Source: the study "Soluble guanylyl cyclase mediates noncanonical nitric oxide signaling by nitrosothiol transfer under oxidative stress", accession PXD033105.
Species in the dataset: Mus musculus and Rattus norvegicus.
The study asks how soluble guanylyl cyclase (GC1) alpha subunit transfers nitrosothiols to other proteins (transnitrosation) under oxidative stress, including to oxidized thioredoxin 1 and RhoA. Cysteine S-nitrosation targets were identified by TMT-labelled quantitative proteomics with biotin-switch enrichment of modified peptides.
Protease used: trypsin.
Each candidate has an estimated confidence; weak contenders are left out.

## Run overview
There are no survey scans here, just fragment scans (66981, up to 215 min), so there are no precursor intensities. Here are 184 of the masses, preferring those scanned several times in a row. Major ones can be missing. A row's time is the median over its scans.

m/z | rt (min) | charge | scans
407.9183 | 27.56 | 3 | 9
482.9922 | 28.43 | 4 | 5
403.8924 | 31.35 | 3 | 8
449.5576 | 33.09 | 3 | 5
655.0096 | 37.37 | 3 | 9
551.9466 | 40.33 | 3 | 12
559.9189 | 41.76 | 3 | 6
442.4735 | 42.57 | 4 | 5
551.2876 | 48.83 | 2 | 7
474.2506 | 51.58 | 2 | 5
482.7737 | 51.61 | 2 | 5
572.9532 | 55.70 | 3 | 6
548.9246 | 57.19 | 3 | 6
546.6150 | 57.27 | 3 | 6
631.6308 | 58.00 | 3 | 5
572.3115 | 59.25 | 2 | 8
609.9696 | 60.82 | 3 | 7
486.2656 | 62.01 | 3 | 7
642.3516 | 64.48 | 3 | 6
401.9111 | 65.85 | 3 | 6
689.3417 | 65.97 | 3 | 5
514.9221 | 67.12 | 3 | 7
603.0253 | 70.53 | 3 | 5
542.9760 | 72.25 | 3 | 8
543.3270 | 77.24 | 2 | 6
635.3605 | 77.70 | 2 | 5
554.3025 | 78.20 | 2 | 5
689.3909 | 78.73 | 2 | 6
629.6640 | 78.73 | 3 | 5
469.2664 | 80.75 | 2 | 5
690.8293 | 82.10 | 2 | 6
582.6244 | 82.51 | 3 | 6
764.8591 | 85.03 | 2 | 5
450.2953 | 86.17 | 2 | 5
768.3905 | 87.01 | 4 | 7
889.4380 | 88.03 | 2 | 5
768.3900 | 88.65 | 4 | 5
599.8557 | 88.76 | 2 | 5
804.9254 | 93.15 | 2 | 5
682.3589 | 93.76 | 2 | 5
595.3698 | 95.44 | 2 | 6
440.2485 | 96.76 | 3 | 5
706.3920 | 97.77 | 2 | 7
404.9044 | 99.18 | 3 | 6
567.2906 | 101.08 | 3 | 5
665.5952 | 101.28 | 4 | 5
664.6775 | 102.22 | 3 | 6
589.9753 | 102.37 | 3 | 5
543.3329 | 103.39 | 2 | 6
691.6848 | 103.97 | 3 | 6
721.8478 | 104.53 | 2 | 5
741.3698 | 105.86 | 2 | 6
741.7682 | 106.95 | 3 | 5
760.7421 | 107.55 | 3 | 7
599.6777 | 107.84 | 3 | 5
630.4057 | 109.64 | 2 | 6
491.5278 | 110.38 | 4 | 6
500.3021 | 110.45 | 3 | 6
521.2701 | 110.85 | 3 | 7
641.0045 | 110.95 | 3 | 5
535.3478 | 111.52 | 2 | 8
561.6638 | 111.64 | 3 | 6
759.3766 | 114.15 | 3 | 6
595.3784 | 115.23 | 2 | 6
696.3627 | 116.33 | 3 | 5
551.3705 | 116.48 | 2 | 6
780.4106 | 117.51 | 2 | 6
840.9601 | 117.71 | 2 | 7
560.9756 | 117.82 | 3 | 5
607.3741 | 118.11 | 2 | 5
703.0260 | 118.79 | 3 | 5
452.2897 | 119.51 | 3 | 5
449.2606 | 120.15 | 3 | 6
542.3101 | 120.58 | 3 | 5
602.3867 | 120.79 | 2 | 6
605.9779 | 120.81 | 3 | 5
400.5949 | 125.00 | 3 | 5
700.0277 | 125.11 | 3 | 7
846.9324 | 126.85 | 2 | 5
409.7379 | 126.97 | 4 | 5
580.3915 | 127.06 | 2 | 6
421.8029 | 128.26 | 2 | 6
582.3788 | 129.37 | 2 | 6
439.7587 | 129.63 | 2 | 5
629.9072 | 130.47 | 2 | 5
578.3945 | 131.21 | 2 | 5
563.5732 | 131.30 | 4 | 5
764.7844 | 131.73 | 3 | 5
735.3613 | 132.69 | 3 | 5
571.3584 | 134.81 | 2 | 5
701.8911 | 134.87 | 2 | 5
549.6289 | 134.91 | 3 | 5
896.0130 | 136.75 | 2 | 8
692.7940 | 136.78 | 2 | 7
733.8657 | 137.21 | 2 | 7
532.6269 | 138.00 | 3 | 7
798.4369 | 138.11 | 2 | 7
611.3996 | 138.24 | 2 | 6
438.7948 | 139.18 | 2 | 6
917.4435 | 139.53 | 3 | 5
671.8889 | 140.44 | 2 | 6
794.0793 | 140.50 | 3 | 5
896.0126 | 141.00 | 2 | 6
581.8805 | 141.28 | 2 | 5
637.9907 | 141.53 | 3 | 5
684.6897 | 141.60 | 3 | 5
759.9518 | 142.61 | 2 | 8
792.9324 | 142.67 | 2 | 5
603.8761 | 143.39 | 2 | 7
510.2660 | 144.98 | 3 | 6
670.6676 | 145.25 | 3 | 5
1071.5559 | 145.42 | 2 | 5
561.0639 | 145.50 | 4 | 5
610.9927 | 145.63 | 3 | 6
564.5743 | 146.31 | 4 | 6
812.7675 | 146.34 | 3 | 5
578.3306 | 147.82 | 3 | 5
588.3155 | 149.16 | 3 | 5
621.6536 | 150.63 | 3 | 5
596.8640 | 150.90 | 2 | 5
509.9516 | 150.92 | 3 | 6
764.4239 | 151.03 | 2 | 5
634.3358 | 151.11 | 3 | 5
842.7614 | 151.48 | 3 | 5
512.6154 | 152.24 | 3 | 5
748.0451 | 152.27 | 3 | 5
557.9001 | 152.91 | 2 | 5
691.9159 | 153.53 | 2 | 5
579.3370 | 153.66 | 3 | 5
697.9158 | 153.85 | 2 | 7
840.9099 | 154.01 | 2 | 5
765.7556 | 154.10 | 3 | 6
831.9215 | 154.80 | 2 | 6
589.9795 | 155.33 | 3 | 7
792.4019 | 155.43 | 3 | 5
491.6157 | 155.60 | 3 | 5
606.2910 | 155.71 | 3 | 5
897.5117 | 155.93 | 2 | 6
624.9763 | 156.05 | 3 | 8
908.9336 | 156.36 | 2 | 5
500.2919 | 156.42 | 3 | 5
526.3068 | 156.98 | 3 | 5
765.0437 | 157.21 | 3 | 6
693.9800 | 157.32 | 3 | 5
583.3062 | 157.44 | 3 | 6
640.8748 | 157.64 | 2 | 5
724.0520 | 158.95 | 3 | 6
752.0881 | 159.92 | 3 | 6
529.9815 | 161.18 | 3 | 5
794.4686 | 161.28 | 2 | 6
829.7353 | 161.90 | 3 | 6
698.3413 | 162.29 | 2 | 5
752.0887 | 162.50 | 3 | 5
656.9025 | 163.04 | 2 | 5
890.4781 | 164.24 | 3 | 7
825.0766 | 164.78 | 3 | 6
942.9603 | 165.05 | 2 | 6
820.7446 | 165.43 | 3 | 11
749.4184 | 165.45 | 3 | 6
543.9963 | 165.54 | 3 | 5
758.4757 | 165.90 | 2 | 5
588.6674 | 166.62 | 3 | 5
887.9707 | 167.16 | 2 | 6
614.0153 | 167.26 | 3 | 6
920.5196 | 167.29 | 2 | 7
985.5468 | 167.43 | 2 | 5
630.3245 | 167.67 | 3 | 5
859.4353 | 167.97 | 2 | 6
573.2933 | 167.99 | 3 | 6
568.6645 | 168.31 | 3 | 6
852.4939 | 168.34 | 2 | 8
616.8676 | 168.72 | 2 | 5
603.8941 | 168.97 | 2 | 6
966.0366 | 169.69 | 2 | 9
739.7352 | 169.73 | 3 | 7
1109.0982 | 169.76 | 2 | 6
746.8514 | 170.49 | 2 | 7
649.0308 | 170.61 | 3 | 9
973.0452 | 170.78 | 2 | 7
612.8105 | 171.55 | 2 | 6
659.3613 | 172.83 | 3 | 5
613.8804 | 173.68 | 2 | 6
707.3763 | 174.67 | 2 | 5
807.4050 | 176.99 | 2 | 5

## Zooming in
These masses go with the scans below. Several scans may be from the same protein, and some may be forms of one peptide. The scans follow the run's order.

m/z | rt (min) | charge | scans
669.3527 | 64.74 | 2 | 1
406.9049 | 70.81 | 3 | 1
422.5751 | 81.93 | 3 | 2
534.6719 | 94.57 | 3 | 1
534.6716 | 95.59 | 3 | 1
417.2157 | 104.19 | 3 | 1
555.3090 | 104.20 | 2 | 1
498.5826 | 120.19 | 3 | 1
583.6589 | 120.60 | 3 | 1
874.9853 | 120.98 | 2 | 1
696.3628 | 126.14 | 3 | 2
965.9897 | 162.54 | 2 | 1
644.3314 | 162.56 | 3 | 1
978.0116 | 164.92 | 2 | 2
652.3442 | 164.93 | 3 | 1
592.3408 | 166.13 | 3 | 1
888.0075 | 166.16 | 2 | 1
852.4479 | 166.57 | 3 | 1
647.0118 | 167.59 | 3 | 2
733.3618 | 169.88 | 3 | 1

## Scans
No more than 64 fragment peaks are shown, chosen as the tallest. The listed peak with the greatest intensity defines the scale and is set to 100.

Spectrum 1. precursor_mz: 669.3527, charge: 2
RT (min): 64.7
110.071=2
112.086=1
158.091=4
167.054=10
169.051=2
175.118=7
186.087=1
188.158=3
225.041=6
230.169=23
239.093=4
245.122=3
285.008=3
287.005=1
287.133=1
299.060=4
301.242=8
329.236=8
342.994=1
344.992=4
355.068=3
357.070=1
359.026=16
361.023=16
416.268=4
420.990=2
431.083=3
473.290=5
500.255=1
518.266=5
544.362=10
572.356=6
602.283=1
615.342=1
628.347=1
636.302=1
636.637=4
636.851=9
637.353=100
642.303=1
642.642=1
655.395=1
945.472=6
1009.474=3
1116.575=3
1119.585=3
Peptide: (tmt)-VSGVM(ox)TQGASR
ID confidence: 0.99
Fragment ions:
175.118	y(1)
518.266	y(5)
1009.474	y(10)
329.236	b(1)
416.268	b(2)
473.290	b(3)
572.356	b(4)
158.091	y(1)-NH3
245.122	y(2)-NH3
500.255	y(5)-H2O
602.283	y(6)-NH3
945.472	y(10)-CH4SO
655.395	b(5)-CH4SO
301.242	a(1)
544.362	a(4)
637.353	prec-CH4SO++
112.086	immonium R-NH3
230.169	cleaved tag

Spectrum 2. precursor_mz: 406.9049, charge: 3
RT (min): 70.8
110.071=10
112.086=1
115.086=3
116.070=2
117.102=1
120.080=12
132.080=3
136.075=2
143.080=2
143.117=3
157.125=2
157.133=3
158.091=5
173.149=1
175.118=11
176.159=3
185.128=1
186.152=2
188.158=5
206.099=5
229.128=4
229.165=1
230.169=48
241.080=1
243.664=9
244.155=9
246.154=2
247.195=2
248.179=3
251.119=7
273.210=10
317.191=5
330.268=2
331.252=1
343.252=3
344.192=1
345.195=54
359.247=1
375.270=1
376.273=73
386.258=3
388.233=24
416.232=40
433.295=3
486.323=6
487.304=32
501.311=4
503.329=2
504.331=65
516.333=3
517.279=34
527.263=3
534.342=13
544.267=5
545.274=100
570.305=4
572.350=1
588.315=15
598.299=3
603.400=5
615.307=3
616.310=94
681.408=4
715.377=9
Peptide: (tmt)-DAEAVQK(tmt)
ID confidence: 0.99
Fragment ions:
376.273	y(1)
504.331	y(2)
603.400	y(3)
345.195	b(1)
416.232	b(2)
545.274	b(3)
616.310	b(4)
715.377	b(5)
359.247	y(1)-NH3
486.323	y(2)-H2O
487.304	y(2)-NH3
244.155	y(2)-NH3++
527.263	b(3)-H2O
598.299	b(4)-H2O
388.233	a(2)
517.279	a(3)
588.315	a(4)
230.169	cleaved tag

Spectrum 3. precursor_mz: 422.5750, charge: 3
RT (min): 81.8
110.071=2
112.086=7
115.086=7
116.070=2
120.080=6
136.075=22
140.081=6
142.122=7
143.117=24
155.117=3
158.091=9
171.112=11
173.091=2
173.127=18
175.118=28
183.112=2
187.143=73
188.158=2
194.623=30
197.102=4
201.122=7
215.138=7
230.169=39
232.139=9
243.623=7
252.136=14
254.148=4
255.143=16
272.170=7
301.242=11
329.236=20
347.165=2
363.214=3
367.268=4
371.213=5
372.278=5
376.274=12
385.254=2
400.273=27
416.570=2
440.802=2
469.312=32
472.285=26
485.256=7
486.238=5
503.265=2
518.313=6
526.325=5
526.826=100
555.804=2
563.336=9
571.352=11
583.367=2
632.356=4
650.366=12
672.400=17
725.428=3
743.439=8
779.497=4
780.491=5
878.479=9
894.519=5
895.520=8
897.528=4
Peptide: (tmt)-VAYSLDGRR
ID confidence: 0.99
Fragment ions:
175.118	y(1)
194.623	y(3)++
503.265	y(4)
252.136	y(4)++
329.236	b(1)
400.273	b(2)
563.336	b(3)
650.366	b(4)
878.479	b(6)
158.091	y(1)-NH3
371.213	y(3)-NH3
485.256	y(4)-H2O
486.238	y(4)-NH3
243.623	y(4)-NH3++
632.356	b(4)-H2O
301.242	a(1)
372.278	a(2)
416.570	prec-H2O+++
112.086	immonium R-NH3
136.075	immonium Y
230.169	cleaved tag

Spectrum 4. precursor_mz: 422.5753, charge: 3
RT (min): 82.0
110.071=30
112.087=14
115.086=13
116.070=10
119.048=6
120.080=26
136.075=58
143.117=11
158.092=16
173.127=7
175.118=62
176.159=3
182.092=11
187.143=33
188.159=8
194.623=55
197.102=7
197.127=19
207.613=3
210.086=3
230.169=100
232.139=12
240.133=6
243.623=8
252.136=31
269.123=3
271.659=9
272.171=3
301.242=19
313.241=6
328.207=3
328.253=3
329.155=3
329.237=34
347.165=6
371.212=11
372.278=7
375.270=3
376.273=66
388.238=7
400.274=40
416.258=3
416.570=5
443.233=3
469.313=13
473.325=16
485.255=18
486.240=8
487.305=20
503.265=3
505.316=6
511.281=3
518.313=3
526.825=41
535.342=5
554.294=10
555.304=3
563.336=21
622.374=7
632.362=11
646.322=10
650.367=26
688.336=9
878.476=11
Same precursor as scan 3 and at about the same time. Shared peaks include scan 3's b(2), b(3), b(4), b(6), y(1), y(3)++, y(4) and y(4)++.
Peptide: (tmt)-VAYSLDGRR
ID confidence: 0.99
Fragment ions:
175.118	y(1)
388.238	y(3)
194.623	y(3)++
503.265	y(4)
252.136	y(4)++
329.237	b(1)
400.274	b(2)
563.336	b(3)
650.367	b(4)
878.476	b(6)
158.092	y(1)-NH3
371.212	y(3)-NH3
485.255	y(4)-H2O
486.240	y(4)-NH3
243.623	y(4)-NH3++
632.362	b(4)-H2O
301.242	a(1)
372.278	a(2)
535.342	a(3)
622.374	a(4)
416.570	prec-H2O+++
329.155	DGR internal
112.087	immonium R-NH3
136.075	immonium Y
230.169	cleaved tag

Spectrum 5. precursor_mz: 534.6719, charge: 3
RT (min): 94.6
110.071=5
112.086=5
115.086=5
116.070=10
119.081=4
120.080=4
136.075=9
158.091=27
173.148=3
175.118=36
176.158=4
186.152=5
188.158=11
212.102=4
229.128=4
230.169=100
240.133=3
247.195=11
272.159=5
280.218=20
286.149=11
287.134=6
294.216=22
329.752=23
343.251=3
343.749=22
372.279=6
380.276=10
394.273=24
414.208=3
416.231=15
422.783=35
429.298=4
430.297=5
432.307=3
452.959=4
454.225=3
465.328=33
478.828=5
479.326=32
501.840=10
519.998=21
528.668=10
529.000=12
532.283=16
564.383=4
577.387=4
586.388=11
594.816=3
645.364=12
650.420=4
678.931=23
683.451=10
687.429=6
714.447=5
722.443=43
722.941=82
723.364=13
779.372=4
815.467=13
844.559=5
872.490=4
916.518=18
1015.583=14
Peptide: (tmt)-K(tmt)VTGIITQGAR
ID confidence: 0.99
Fragment ions:
175.118	y(1)
532.283	y(5)
645.364	y(6)
815.467	y(8)
916.518	y(9)
1015.583	y(10)
294.216	b(1)++
343.749	b(2)++
394.273	b(3)++
844.559	b(4)
422.783	b(4)++
479.326	b(5)++
586.388	b(7)++
650.420	b(8)++
678.931	b(9)++
714.447	b(10)++
158.091	y(1)-NH3
229.128	y(2)-NH3
286.149	y(3)-NH3
414.208	y(4)-NH3
577.387	b(7)-H2O++
528.668	prec-H2O+++
529.000	prec-NH3+++
272.159	TGI internal
287.134	TQG internal
112.086	immonium R-NH3
230.169	cleaved tag

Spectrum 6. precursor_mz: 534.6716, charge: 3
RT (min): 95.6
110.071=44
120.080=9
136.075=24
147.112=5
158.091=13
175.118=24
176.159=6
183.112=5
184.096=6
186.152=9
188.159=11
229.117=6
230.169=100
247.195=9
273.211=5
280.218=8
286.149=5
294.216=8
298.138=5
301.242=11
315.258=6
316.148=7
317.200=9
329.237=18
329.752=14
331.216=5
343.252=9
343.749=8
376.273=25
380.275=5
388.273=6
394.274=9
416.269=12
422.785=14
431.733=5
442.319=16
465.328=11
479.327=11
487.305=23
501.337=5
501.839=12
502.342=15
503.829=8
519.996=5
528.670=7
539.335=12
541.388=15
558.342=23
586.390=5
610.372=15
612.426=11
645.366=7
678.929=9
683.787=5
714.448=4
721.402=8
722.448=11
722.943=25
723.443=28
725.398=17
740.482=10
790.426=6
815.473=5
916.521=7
Same precursor as scan 5. Recurring here: that scan's b(5)++, b(7)++, b(9)++, b(10)++, y(1), y(6), y(8) and y(9).
Peptide: (tmt)-K(tmt)VTGIITQGAR
ID confidence: 0.99
Fragment ions:
175.118	y(1)
645.366	y(6)
815.473	y(8)
916.521	y(9)
294.216	b(1)++
343.749	b(2)++
394.274	b(3)++
422.785	b(4)++
479.327	b(5)++
586.390	b(7)++
678.929	b(9)++
714.448	b(10)++
158.091	y(1)-NH3
286.149	y(3)-NH3
528.670	prec-H2O+++
230.169	cleaved tag
Apparently also in the isolation window: (tmt)-VLVAQHDAYK(tmt)/3 at m/z 534.65, with y(1) 376.273, b(2) 442.319, y(2) 539.335, b(3) 541.388, y(3) 610.372, b(4) 612.426, y(4) 725.398, b(5) 740.482

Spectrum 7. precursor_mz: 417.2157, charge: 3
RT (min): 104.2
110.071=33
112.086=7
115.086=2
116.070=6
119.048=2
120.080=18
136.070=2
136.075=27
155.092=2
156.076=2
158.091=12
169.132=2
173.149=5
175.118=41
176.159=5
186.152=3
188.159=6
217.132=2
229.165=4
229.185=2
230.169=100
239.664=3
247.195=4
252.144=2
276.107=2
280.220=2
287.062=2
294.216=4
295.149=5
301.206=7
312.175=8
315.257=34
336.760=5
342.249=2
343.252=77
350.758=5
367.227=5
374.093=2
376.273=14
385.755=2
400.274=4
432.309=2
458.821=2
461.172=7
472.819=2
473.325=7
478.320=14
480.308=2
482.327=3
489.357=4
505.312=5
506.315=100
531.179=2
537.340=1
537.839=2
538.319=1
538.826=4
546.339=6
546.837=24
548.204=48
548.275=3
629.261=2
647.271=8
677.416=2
Peptide: (tmt)-LYPVSC(mmts)HR
ID confidence: 0.99
Fragment ions:
175.118	y(1)
312.175	y(2)
461.172	y(3)
548.204	y(4)
647.271	y(5)
343.252	b(1)
506.315	b(2)
158.091	y(1)-NH3
295.149	y(2)-NH3
531.179	y(4)-NH3
629.261	y(5)-H2O
315.257	a(1)
478.320	a(2)
287.062	C(mmts)H internal
374.093	SC(mmts)H internal
110.071	immonium H
112.086	immonium R-NH3
136.075	immonium Y
230.169	cleaved tag

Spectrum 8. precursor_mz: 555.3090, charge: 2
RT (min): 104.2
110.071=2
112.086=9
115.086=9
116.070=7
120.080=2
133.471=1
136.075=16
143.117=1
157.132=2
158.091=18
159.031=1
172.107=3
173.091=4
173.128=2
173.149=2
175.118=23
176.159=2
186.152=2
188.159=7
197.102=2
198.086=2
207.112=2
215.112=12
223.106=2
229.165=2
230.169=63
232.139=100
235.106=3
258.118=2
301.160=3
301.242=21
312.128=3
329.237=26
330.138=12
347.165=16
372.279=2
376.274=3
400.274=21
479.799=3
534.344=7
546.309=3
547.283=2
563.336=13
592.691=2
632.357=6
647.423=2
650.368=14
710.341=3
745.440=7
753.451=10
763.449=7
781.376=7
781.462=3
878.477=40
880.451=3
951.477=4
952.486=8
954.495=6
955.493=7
Relative to scan 3, this peptide measures about 156.10 Da lighter. Recurring here: that scan's b(1), b(2), b(3), b(4), b(6) and y(1). Moved by the same mass: that scan's y(4) to 347.165 (y(3) here).
Peptide: (tmt)-VAYSLDGR
ID confidence: 0.99
Fragment ions:
175.118	y(1)
232.139	y(2)
347.165	y(3)
547.283	y(5)
710.341	y(6)
781.376	y(7)
329.237	b(1)
400.274	b(2)
563.336	b(3)
650.368	b(4)
763.449	b(5)
878.477	b(6)
158.091	y(1)-NH3
215.112	y(2)-NH3
330.138	y(3)-NH3
632.357	b(4)-H2O
745.440	b(5)-H2O
301.242	a(1)
372.279	a(2)
207.112	AY-CO internal
235.106	AY internal
112.086	immonium R-NH3
136.075	immonium Y
230.169	cleaved tag

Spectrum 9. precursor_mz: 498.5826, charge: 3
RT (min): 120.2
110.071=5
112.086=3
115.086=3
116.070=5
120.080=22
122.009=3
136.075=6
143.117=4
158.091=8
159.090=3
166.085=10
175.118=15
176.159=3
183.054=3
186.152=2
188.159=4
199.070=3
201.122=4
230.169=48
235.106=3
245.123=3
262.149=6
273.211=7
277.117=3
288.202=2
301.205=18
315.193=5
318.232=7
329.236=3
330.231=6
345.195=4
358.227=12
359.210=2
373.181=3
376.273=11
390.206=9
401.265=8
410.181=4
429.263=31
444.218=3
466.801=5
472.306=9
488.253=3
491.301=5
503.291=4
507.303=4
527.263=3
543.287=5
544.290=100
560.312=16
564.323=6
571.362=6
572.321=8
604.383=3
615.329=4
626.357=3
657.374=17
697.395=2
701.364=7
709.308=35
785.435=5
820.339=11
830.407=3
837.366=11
Peptide: (tmt)-AQDIQC(mmts)GLQSR
ID confidence: 0.99
Fragment ions:
175.118	y(1)
262.149	y(2)
390.206	y(3)
503.291	y(4)
560.312	y(5)
709.308	y(6)
837.366	y(7)
301.205	b(1)
429.263	b(2)
544.290	b(3)
657.374	b(4)
785.435	b(5)
158.091	y(1)-NH3
245.123	y(2)-NH3
373.181	y(3)-NH3
543.287	y(5)-NH3
820.339	y(7)-NH3
410.181	y(7)-H2O++
527.263	b(3)-NH3
273.211	a(1)
401.265	a(2)
112.086	immonium R-NH3
230.169	cleaved tag

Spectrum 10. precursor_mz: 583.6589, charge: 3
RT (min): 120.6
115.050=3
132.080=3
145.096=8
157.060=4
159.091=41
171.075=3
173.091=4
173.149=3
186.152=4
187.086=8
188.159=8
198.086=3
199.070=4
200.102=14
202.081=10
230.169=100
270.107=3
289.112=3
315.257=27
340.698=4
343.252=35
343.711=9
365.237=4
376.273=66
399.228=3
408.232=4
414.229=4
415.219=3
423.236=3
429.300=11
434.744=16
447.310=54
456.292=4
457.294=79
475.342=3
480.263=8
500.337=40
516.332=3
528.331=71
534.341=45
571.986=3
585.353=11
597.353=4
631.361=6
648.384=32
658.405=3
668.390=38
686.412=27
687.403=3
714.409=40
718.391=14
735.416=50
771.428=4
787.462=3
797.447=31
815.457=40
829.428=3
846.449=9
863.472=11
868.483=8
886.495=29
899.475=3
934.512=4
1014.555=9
Peptide: (tmt)-INAWTAQSNSAK(tmt)
ID confidence: 0.99
Fragment ions:
376.273	y(1)
447.310	y(2)
534.341	y(3)
648.384	y(4)
735.416	y(5)
863.472	y(6)
934.512	y(7)
343.252	b(1)
457.294	b(2)
528.331	b(3)
714.409	b(4)
815.457	b(5)
886.495	b(6)
1014.555	b(7)
516.332	y(3)-H2O
631.361	y(4)-NH3
718.391	y(5)-NH3
846.449	y(6)-NH3
423.236	y(6)-H2O++
797.447	b(5)-H2O
868.483	b(6)-H2O
315.257	a(1)
429.300	a(2)
500.337	a(3)
686.412	a(4)
787.462	a(5)
145.096	TA-CO internal
173.091	TA internal
200.102	AQ internal
202.081	SN internal
289.112	SNS internal
159.091	immonium W
230.169	cleaved tag

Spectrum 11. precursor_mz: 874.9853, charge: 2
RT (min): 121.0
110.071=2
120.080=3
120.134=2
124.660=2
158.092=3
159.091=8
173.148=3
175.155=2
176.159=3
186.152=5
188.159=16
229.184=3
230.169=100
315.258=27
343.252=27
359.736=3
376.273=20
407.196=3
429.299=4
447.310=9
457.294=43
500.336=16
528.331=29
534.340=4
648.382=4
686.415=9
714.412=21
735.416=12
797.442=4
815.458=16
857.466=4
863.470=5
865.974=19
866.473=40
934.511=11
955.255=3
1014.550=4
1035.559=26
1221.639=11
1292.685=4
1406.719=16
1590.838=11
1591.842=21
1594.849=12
Same neutral mass as scan 10, at another charge and at about the same time. Shared peaks include that scan's b(7), y(1), y(2), y(3), y(4), y(5), y(6) and y(7).
Peptide: (tmt)-INAWTAQSNSAK(tmt)
ID confidence: 0.99
Fragment ions:
376.273	y(1)
447.310	y(2)
534.340	y(3)
648.382	y(4)
735.416	y(5)
863.470	y(6)
934.511	y(7)
1035.559	y(8)
1221.639	y(9)
1292.685	y(10)
1406.719	y(11)
343.252	b(1)
457.294	b(2)
528.331	b(3)
714.412	b(4)
815.458	b(5)
1014.550	b(7)
797.442	b(5)-H2O
315.258	a(1)
429.299	a(2)
500.336	a(3)
686.415	a(4)
865.974	prec-H2O++
866.473	prec-NH3++
159.091	immonium W
230.169	cleaved tag

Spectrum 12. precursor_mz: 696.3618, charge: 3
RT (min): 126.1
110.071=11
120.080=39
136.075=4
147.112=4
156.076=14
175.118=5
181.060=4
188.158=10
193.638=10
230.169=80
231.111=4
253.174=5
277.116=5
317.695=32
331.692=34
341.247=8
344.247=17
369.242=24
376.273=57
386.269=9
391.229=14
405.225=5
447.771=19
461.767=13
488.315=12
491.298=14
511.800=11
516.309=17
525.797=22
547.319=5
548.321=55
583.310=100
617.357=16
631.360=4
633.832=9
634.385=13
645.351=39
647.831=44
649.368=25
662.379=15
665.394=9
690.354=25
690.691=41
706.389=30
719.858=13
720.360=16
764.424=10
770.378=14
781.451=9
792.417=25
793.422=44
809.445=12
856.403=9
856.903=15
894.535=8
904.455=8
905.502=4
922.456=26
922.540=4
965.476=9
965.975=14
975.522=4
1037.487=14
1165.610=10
Peptide: (tmt)-RFEFIQDESGTGDK(tmt)
ID confidence: 0.99
Fragment ions:
376.273	y(1)
491.298	y(2)
548.321	y(3)
649.368	y(4)
706.389	y(5)
793.422	y(6)
922.456	y(7)
1037.487	y(8)
386.269	b(1)
193.638	b(1)++
662.379	b(3)
331.692	b(3)++
809.445	b(4)
405.225	b(4)++
461.767	b(5)++
525.797	b(6)++
1165.610	b(7)
583.310	b(7)++
647.831	b(8)++
719.858	b(10)++
770.378	b(11)++
856.403	b(13)++
631.360	y(4)-H2O
904.455	y(7)-H2O
516.309	b(2)-NH3
645.351	b(3)-NH3
792.417	b(4)-NH3
905.502	b(5)-NH3
634.385	a(3)
781.451	a(4)
690.354	prec-H2O+++
690.691	prec-NH3+++
277.116	FE internal
120.080	immonium F
230.169	cleaved tag
720.360	b(10)++ isotope
856.903	b(13)++ isotope

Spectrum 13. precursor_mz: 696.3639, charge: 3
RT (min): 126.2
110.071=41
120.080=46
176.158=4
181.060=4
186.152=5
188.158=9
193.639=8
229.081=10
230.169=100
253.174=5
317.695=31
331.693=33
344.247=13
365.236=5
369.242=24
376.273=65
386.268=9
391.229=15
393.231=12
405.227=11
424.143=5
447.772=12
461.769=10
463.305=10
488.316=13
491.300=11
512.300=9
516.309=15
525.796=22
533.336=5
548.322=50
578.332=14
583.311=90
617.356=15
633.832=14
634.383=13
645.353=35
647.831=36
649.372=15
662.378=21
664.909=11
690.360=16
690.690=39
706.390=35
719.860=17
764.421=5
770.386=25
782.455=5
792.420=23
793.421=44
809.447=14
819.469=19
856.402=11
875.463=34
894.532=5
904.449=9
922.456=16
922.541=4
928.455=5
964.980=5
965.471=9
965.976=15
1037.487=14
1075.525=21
The same precursor as scan 12 and at about the same time. The peaks in common include that scan's y(1), y(2), y(3), y(4), y(5), y(6), y(7) and y(8).
Peptide: (tmt)-RFEFIQDESGTGDK(tmt)
ID confidence: 0.99
Fragment ions:
376.273	y(1)
491.300	y(2)
548.322	y(3)
649.372	y(4)
706.390	y(5)
793.421	y(6)
922.456	y(7)
1037.487	y(8)
386.268	b(1)
193.639	b(1)++
533.336	b(2)
662.378	b(3)
331.693	b(3)++
809.447	b(4)
405.227	b(4)++
461.769	b(5)++
525.796	b(6)++
583.311	b(7)++
647.831	b(8)++
719.860	b(10)++
770.386	b(11)++
856.402	b(13)++
904.449	y(7)-H2O
516.309	b(2)-NH3
645.353	b(3)-NH3
792.420	b(4)-NH3
634.383	a(3)
690.360	prec-H2O+++
690.690	prec-NH3+++
120.080	immonium F
230.169	cleaved tag

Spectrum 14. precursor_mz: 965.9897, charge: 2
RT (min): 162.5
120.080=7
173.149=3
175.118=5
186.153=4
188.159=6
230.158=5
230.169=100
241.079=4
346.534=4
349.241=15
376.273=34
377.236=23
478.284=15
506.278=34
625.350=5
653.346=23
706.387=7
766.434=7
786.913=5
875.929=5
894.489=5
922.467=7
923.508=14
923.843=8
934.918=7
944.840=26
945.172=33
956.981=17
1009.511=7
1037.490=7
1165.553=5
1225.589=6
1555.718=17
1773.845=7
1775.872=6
Against scan 12, the neutral mass is about 156.10 Da lighter. The peaks in common include scan 12's y(1), y(5), y(7) and y(8). Moved by the same mass: that scan's b(3) to 506.278 (b(2) here), b(4) to 653.346 (b(3) here), b(7) to 1009.511 (b(6) here).
Peptide: (tmt)-FEFIQDESGTGDK(tmt)
ID confidence: 0.99
Fragment ions:
376.273	y(1)
706.387	y(5)
922.467	y(7)
1037.490	y(8)
1165.553	y(9)
377.236	b(1)
506.278	b(2)
653.346	b(3)
766.434	b(4)
894.489	b(5)
1009.511	b(6)
1225.589	b(8)
1555.718	b(12)
349.241	a(1)
478.284	a(2)
625.350	a(3)
956.981	prec-H2O++
120.080	immonium F
230.169	cleaved tag

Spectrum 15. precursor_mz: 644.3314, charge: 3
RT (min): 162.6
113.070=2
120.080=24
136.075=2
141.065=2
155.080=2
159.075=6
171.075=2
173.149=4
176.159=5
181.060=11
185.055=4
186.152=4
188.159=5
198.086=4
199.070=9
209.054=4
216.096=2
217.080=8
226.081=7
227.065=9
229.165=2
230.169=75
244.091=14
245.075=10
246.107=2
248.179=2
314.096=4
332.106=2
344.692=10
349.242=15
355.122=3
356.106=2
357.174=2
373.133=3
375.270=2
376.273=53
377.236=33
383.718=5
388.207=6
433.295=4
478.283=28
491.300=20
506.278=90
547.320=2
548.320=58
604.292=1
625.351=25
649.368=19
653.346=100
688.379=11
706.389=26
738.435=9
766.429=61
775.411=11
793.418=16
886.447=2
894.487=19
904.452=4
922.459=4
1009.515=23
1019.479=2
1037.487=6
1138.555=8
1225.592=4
The same neutral mass as scan 14, at another charge and at about the same time. The peaks in common include that scan's b(4), b(5), b(6), b(8), y(1), y(5), y(7) and y(8).
Peptide: (tmt)-FEFIQDESGTGDK(tmt)
ID confidence: 0.99
Fragment ions:
376.273	y(1)
491.300	y(2)
548.320	y(3)
649.368	y(4)
706.389	y(5)
793.418	y(6)
922.459	y(7)
1037.487	y(8)
377.236	b(1)
506.278	b(2)
653.346	b(3)
766.429	b(4)
894.487	b(5)
1009.515	b(6)
1138.555	b(7)
1225.592	b(8)
688.379	y(5)-H2O
344.692	y(5)-H2O++
775.411	y(6)-H2O
388.207	y(6)-H2O++
904.452	y(7)-H2O
1019.479	y(8)-H2O
349.242	a(1)
478.283	a(2)
625.351	a(3)
738.435	a(4)
141.065	GT-H2O internal
159.075	GT internal
198.086	GTG-H2O internal
199.070	ES-H2O internal
216.096	GTG internal
217.080	ES internal
227.065	DE-H2O internal
244.091	QD internal
245.075	DE internal
246.107	SGT internal
314.096	DES-H2O internal
332.106	DES internal
355.122	QDE-H2O internal
357.174	IQD internal
373.133	QDE internal
120.080	immonium F
230.169	cleaved tag

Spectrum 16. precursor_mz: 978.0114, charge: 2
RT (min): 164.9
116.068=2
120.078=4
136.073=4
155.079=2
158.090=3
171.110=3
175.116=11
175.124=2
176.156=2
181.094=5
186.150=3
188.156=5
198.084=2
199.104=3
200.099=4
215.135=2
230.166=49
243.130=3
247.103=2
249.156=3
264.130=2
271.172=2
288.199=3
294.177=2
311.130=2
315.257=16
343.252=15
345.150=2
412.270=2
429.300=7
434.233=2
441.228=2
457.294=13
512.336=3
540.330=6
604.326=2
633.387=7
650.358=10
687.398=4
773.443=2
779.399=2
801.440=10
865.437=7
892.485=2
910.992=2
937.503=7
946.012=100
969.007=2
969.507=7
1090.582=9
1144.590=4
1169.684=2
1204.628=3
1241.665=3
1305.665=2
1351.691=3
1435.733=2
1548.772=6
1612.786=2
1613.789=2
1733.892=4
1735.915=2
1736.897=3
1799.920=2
Peptide: (tmt)-INM(ox)FNPTLEAQYIR
ID confidence: 0.99
Fragment ions:
175.116	y(1)
288.199	y(2)
650.358	y(5)
779.399	y(6)
892.485	y(7)
1090.582	y(9)
1204.628	y(10)
1351.691	y(11)
1612.786	y(13)
343.252	b(1)
457.294	b(2)
604.326	b(3)
865.437	b(5)
1305.665	b(9)
158.090	y(1)-NH3
271.172	y(2)-NH3
434.233	y(3)-NH3
1548.772	y(13)-CH4SO
540.330	b(3)-CH4SO
687.398	b(4)-CH4SO
801.440	b(5)-CH4SO
1241.665	b(9)-CH4SO
315.257	a(1)
429.300	a(2)
946.012	prec-CH4SO++
969.007	prec-H2O++
969.507	prec-NH3++
441.228	PTLE internal
120.078	immonium F
136.073	immonium Y
1613.789	y(13) isotope

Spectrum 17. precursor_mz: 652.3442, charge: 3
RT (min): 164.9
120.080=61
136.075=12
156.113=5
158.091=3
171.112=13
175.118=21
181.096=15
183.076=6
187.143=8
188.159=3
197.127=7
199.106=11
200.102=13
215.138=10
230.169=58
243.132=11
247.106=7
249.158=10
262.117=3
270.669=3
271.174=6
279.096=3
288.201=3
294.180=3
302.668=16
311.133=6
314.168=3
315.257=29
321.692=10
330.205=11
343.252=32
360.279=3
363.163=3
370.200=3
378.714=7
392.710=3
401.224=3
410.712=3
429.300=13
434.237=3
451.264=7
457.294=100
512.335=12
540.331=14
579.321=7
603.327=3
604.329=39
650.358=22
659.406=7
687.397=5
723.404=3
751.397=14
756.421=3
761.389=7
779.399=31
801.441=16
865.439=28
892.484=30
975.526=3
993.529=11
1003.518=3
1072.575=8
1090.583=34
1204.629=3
Same neutral mass as scan 16, in a different charge state and at about the same time. The peaks in common include scan 16's b(5), y(1), y(2), y(5), y(6), y(7), y(9) and y(10).
Peptide: (tmt)-INM(ox)FNPTLEAQYIR
ID confidence: 0.99
Fragment ions:
175.118	y(1)
288.201	y(2)
451.264	y(3)
579.321	y(4)
650.358	y(5)
779.399	y(6)
892.484	y(7)
993.529	y(8)
1090.583	y(9)
1204.629	y(10)
343.252	b(1)
457.294	b(2)
604.329	b(3)
751.397	b(4)
865.439	b(5)
158.091	y(1)-NH3
271.174	y(2)-NH3
434.237	y(3)-NH3
761.389	y(6)-H2O
975.526	y(8)-H2O
1072.575	y(9)-H2O
540.331	b(3)-CH4SO
687.397	b(4)-CH4SO
801.441	b(5)-CH4SO
315.257	a(1)
429.300	a(2)
723.404	a(4)
171.112	PT-CO internal
181.096	PT-H2O internal
187.143	TL-CO internal
197.127	TL-H2O internal
199.106	PT internal
200.102	AQ internal
215.138	TL internal
243.132	LE internal
262.117	FN internal
314.168	LEA internal
363.163	AQY internal
120.080	immonium F
136.075	immonium Y
230.169	cleaved tag

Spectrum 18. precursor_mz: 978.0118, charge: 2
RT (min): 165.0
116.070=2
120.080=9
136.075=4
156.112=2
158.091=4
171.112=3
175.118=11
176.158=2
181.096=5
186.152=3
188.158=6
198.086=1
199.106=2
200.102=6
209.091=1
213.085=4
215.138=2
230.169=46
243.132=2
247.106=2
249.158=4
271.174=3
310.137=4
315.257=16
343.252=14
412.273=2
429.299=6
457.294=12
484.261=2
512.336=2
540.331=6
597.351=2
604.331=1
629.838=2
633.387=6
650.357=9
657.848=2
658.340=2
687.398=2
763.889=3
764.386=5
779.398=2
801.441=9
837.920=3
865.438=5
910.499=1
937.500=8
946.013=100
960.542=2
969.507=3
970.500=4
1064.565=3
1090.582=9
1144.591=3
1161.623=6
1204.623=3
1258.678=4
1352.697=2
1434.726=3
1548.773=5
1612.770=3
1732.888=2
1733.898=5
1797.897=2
The same precursor as scan 16 and at about the same time. The peaks in common include scan 16's b(3), b(5), y(1), y(5), y(6), y(9), y(10) and y(13).
Peptide: (tmt)-INM(ox)FNPTLEAQYIR
ID confidence: 0.99
Fragment ions:
175.118	y(1)
650.357	y(5)
779.398	y(6)
1090.582	y(9)
1204.623	y(10)
1612.770	y(13)
343.252	b(1)
457.294	b(2)
604.331	b(3)
865.438	b(5)
158.091	y(1)-NH3
271.174	y(2)-NH3
1434.726	y(12)-CH4SO
1548.773	y(13)-CH4SO
540.331	b(3)-CH4SO
687.398	b(4)-CH4SO
801.441	b(5)-CH4SO
315.257	a(1)
429.299	a(2)
946.013	prec-CH4SO++
120.080	immonium F
136.075	immonium Y
230.169	cleaved tag

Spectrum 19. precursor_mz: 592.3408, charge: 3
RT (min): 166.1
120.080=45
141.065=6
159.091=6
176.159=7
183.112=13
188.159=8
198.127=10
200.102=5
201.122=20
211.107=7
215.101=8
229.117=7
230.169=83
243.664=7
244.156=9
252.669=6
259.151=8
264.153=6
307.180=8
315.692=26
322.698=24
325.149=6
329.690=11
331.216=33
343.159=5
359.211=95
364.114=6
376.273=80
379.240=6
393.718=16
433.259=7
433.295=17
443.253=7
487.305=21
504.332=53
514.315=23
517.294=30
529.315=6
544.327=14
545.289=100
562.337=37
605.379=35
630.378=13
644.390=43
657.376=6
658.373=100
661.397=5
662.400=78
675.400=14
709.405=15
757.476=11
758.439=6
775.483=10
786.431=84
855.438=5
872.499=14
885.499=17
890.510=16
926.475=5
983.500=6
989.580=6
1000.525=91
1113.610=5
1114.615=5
Peptide: (tmt)-EWLQVDLGTQK(tmt)
ID confidence: 0.99
Fragment ions:
376.273	y(1)
504.332	y(2)
252.669	y(2)++
605.379	y(3)
662.400	y(4)
775.483	y(5)
890.510	y(6)
989.580	y(7)
359.211	b(1)
545.289	b(2)
658.373	b(3)
786.431	b(4)
885.499	b(5)
1000.525	b(6)
1113.610	b(7)
487.305	y(2)-NH3
244.156	y(2)-NH3++
644.390	y(4)-H2O
322.698	y(4)-H2O++
757.476	y(5)-H2O
379.240	y(5)-H2O++
872.499	y(6)-H2O
983.500	b(6)-NH3
331.216	a(1)
517.294	a(2)
630.378	a(3)
758.439	a(4)
201.122	DL-CO internal
215.101	VD internal
229.117	DL internal
343.159	QVD internal
159.091	immonium W
230.169	cleaved tag
1114.615	b(7) isotope

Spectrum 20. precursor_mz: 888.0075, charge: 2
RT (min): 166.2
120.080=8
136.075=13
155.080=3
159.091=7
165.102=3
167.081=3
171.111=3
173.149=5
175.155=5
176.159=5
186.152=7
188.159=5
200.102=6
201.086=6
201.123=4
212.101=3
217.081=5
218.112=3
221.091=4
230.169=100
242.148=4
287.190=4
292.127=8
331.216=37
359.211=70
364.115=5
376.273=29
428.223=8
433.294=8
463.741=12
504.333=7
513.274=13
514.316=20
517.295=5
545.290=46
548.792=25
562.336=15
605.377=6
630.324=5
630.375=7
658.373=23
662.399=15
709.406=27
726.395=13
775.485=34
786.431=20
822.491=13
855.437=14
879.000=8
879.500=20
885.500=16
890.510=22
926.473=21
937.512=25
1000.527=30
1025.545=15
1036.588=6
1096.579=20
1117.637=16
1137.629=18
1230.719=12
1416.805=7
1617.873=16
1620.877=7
The same neutral mass as scan 19, at another charge and at about the same time. Shared peaks include scan 19's b(5), b(6), y(1), y(2), y(3), y(4), y(5) and y(6).
Peptide: (tmt)-EWLQVDLGTQK(tmt)
ID confidence: 0.99
Fragment ions:
376.273	y(1)
504.333	y(2)
605.377	y(3)
662.399	y(4)
775.485	y(5)
890.510	y(6)
1117.637	y(8)
1230.719	y(9)
1416.805	y(10)
359.211	b(1)
545.290	b(2)
658.373	b(3)
786.431	b(4)
885.500	b(5)
1000.527	b(6)
1096.579	b(7)-NH3
331.216	a(1)
517.295	a(2)
630.375	a(3)
879.000	prec-H2O++
879.500	prec-NH3++
171.111	LG internal
242.148	LQ internal
159.091	immonium W
230.169	cleaved tag

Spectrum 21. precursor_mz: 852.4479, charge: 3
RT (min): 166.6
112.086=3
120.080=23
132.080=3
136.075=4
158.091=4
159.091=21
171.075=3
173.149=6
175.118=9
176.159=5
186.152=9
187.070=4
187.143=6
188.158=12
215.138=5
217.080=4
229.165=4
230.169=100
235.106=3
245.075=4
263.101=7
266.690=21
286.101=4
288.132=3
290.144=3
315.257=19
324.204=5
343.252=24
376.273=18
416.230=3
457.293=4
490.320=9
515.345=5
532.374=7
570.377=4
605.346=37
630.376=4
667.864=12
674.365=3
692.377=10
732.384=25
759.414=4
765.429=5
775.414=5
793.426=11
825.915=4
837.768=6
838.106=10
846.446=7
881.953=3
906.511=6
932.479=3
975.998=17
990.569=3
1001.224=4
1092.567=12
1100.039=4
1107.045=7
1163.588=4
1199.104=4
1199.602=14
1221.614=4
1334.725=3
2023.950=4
Peptide: (tmt)-LFDSTIADEGTWTLEDRK(tmt)
ID confidence: 0.99
Fragment ions:
376.273	y(1)
532.374	y(2)
266.690	y(2)++
324.204	y(3)++
990.569	y(6)
1334.725	y(9)
667.864	y(9)++
732.384	y(10)++
881.953	y(13)++
932.479	y(14)++
975.998	y(15)++
1107.045	y(17)++
343.252	b(1)
490.320	b(2)
605.346	b(3)
692.377	b(4)
793.426	b(5)
906.511	b(6)
1092.567	b(8)
1221.614	b(9)
2023.950	b(16)
515.345	y(2)-NH3
630.376	y(3)-NH3
759.414	y(4)-NH3
674.365	b(4)-H2O
775.414	b(5)-H2O
315.257	a(1)
765.429	a(5)
846.446	prec-H2O+++
187.070	AD internal
187.143	TI-CO internal
215.138	TI internal
217.080	DE-CO internal
235.106	FD-CO internal
245.075	DE internal
263.101	FD internal
288.132	TW internal
112.086	immonium R-NH3
120.080	immonium F
159.091	immonium W
230.169	cleaved tag

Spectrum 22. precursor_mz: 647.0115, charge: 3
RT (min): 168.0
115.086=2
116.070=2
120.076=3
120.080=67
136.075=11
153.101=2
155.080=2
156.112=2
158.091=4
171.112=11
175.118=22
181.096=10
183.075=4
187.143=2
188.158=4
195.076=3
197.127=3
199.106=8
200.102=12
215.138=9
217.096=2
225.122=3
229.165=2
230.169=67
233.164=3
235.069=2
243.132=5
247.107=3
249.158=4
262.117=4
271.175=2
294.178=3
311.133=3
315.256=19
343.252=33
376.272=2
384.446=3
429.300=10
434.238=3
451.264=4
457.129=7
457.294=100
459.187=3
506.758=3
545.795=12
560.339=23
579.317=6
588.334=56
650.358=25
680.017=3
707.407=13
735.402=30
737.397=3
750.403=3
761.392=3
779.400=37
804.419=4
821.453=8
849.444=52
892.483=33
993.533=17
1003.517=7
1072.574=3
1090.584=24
Relative to scan 16, the neutral mass is about 16.00 Da lighter. The peaks in common include scan 16's b(1), b(2), y(1), y(5), y(6), y(7) and y(9). Moved by the same mass: scan 16's b(3) to 588.334, b(5) to 849.444.
Peptide: (tmt)-INMFNPTLEAQYIR
ID confidence: 0.99
Fragment ions:
175.118	y(1)
451.264	y(3)
579.317	y(4)
650.358	y(5)
779.400	y(6)
892.483	y(7)
993.533	y(8)
1090.584	y(9)
545.795	y(9)++
343.252	b(1)
457.294	b(2)
588.334	b(3)
735.402	b(4)
849.444	b(5)
158.091	y(1)-NH3
271.175	y(2)-NH3
434.238	y(3)-NH3
761.392	y(6)-H2O
1072.574	y(9)-H2O
315.256	a(1)
429.300	a(2)
560.339	a(3)
707.407	a(4)
821.453	a(5)
171.112	PT-CO internal
181.096	PT-H2O internal
187.143	TL-CO internal
197.127	TL-H2O internal
199.106	PT internal
200.102	AQ internal
215.138	TL internal
225.122	LE-H2O internal
243.132	LE internal
262.117	FN internal
120.080	immonium F
136.075	immonium Y
230.169	cleaved tag

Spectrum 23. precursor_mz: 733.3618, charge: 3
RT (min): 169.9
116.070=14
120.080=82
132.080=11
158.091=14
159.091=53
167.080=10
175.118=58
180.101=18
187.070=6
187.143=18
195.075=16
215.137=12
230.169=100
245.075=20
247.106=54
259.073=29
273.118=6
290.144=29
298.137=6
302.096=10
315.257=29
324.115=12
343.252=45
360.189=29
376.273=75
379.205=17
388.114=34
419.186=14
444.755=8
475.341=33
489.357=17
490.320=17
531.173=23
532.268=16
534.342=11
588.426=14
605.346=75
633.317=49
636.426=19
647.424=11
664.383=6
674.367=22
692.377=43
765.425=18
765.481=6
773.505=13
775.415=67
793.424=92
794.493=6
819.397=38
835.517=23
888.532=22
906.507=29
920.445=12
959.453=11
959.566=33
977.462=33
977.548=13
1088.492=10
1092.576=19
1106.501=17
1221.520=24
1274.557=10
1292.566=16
Against scan 21, the neutral mass is about 357.26 Da lighter. The peaks in common include that scan's b(1), b(2), b(3), b(4), b(5), b(6) and b(8). Moved by the same mass: scan 21's y(2) to 175.118 (y(1) here), y(6) to 633.317 (y(5) here), y(9) to 977.462 (y(8) here).
Peptide: (tmt)-LFDSTIADEGTWTLEDR
ID confidence: 0.99
Fragment ions:
175.118	y(1)
290.144	y(2)
419.186	y(3)
532.268	y(4)
633.317	y(5)
819.397	y(6)
920.445	y(7)
977.462	y(8)
1106.501	y(9)
1221.520	y(10)
1292.566	y(11)
343.252	b(1)
490.320	b(2)
605.346	b(3)
692.377	b(4)
793.424	b(5)
906.507	b(6)
977.548	b(7)
1092.576	b(8)
158.091	y(1)-NH3
273.118	y(2)-NH3
959.453	y(8)-H2O
1088.492	y(9)-H2O
1274.557	y(11)-H2O
674.367	b(4)-H2O
775.415	b(5)-H2O
315.257	a(1)
664.383	a(4)
765.425	a(5)
187.070	AD internal
187.143	TI-CO internal
215.137	TI internal
245.075	DE internal
302.096	DEG internal
120.080	immonium F
159.091	immonium W
230.169	cleaved tag

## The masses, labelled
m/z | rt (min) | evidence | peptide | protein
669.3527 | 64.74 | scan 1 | (tmt)-VSGVM(ox)TQGASR | Mfge8
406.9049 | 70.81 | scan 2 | (tmt)-DAEAVQK(tmt) | Tomm20
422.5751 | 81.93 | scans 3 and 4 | (tmt)-VAYSLDGRR | Mfge8
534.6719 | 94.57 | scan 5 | (tmt)-K(tmt)VTGIITQGAR | Mfge8
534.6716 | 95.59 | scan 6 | (tmt)-K(tmt)VTGIITQGAR | Mfge8
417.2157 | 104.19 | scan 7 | (tmt)-LYPVSC(mmts)HR | Mfge8
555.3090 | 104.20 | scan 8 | (tmt)-VAYSLDGR | Mfge8
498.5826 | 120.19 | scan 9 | (tmt)-AQDIQC(mmts)GLQSR | Nudcd2
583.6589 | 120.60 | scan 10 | (tmt)-INAWTAQSNSAK(tmt) | Mfge8
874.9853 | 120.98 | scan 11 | (tmt)-INAWTAQSNSAK(tmt) | Mfge8
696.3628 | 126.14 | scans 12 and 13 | (tmt)-RFEFIQDESGTGDK(tmt) | Mfge8
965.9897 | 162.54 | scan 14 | (tmt)-FEFIQDESGTGDK(tmt) | Mfge8
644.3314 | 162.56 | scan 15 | (tmt)-FEFIQDESGTGDK(tmt) | Mfge8
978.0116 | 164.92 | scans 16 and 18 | (tmt)-INM(ox)FNPTLEAQYIR | Mfge8
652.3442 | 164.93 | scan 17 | (tmt)-INM(ox)FNPTLEAQYIR | Mfge8
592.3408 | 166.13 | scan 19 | (tmt)-EWLQVDLGTQK(tmt) | Mfge8
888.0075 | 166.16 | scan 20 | (tmt)-EWLQVDLGTQK(tmt) | Mfge8
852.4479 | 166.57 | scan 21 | (tmt)-LFDSTIADEGTWTLEDRK(tmt) | Nudcd2
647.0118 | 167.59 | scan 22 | (tmt)-INMFNPTLEAQYIR | Mfge8
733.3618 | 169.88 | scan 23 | (tmt)-LFDSTIADEGTWTLEDR | Nudcd2

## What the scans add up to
- Scans 1, 3, 4, 5, 6, 7, 8, 10, 11, 12, 13, 14, 15, 16, 17, 18, 19, 20 and 22: 10 peptides of Lactadherin (Mfge8, P70490, Rattus norvegicus). These scans cover residues 179-189, 201-222, 235-256 and 317-350 of its 427 residues.
- Scans 9, 21 and 23: 3 peptides of NudC domain-containing protein 2 (Nudcd2, Q5M823, Rattus norvegicus). These scans cover residues 40-50 and 66-83 of its 157 residues.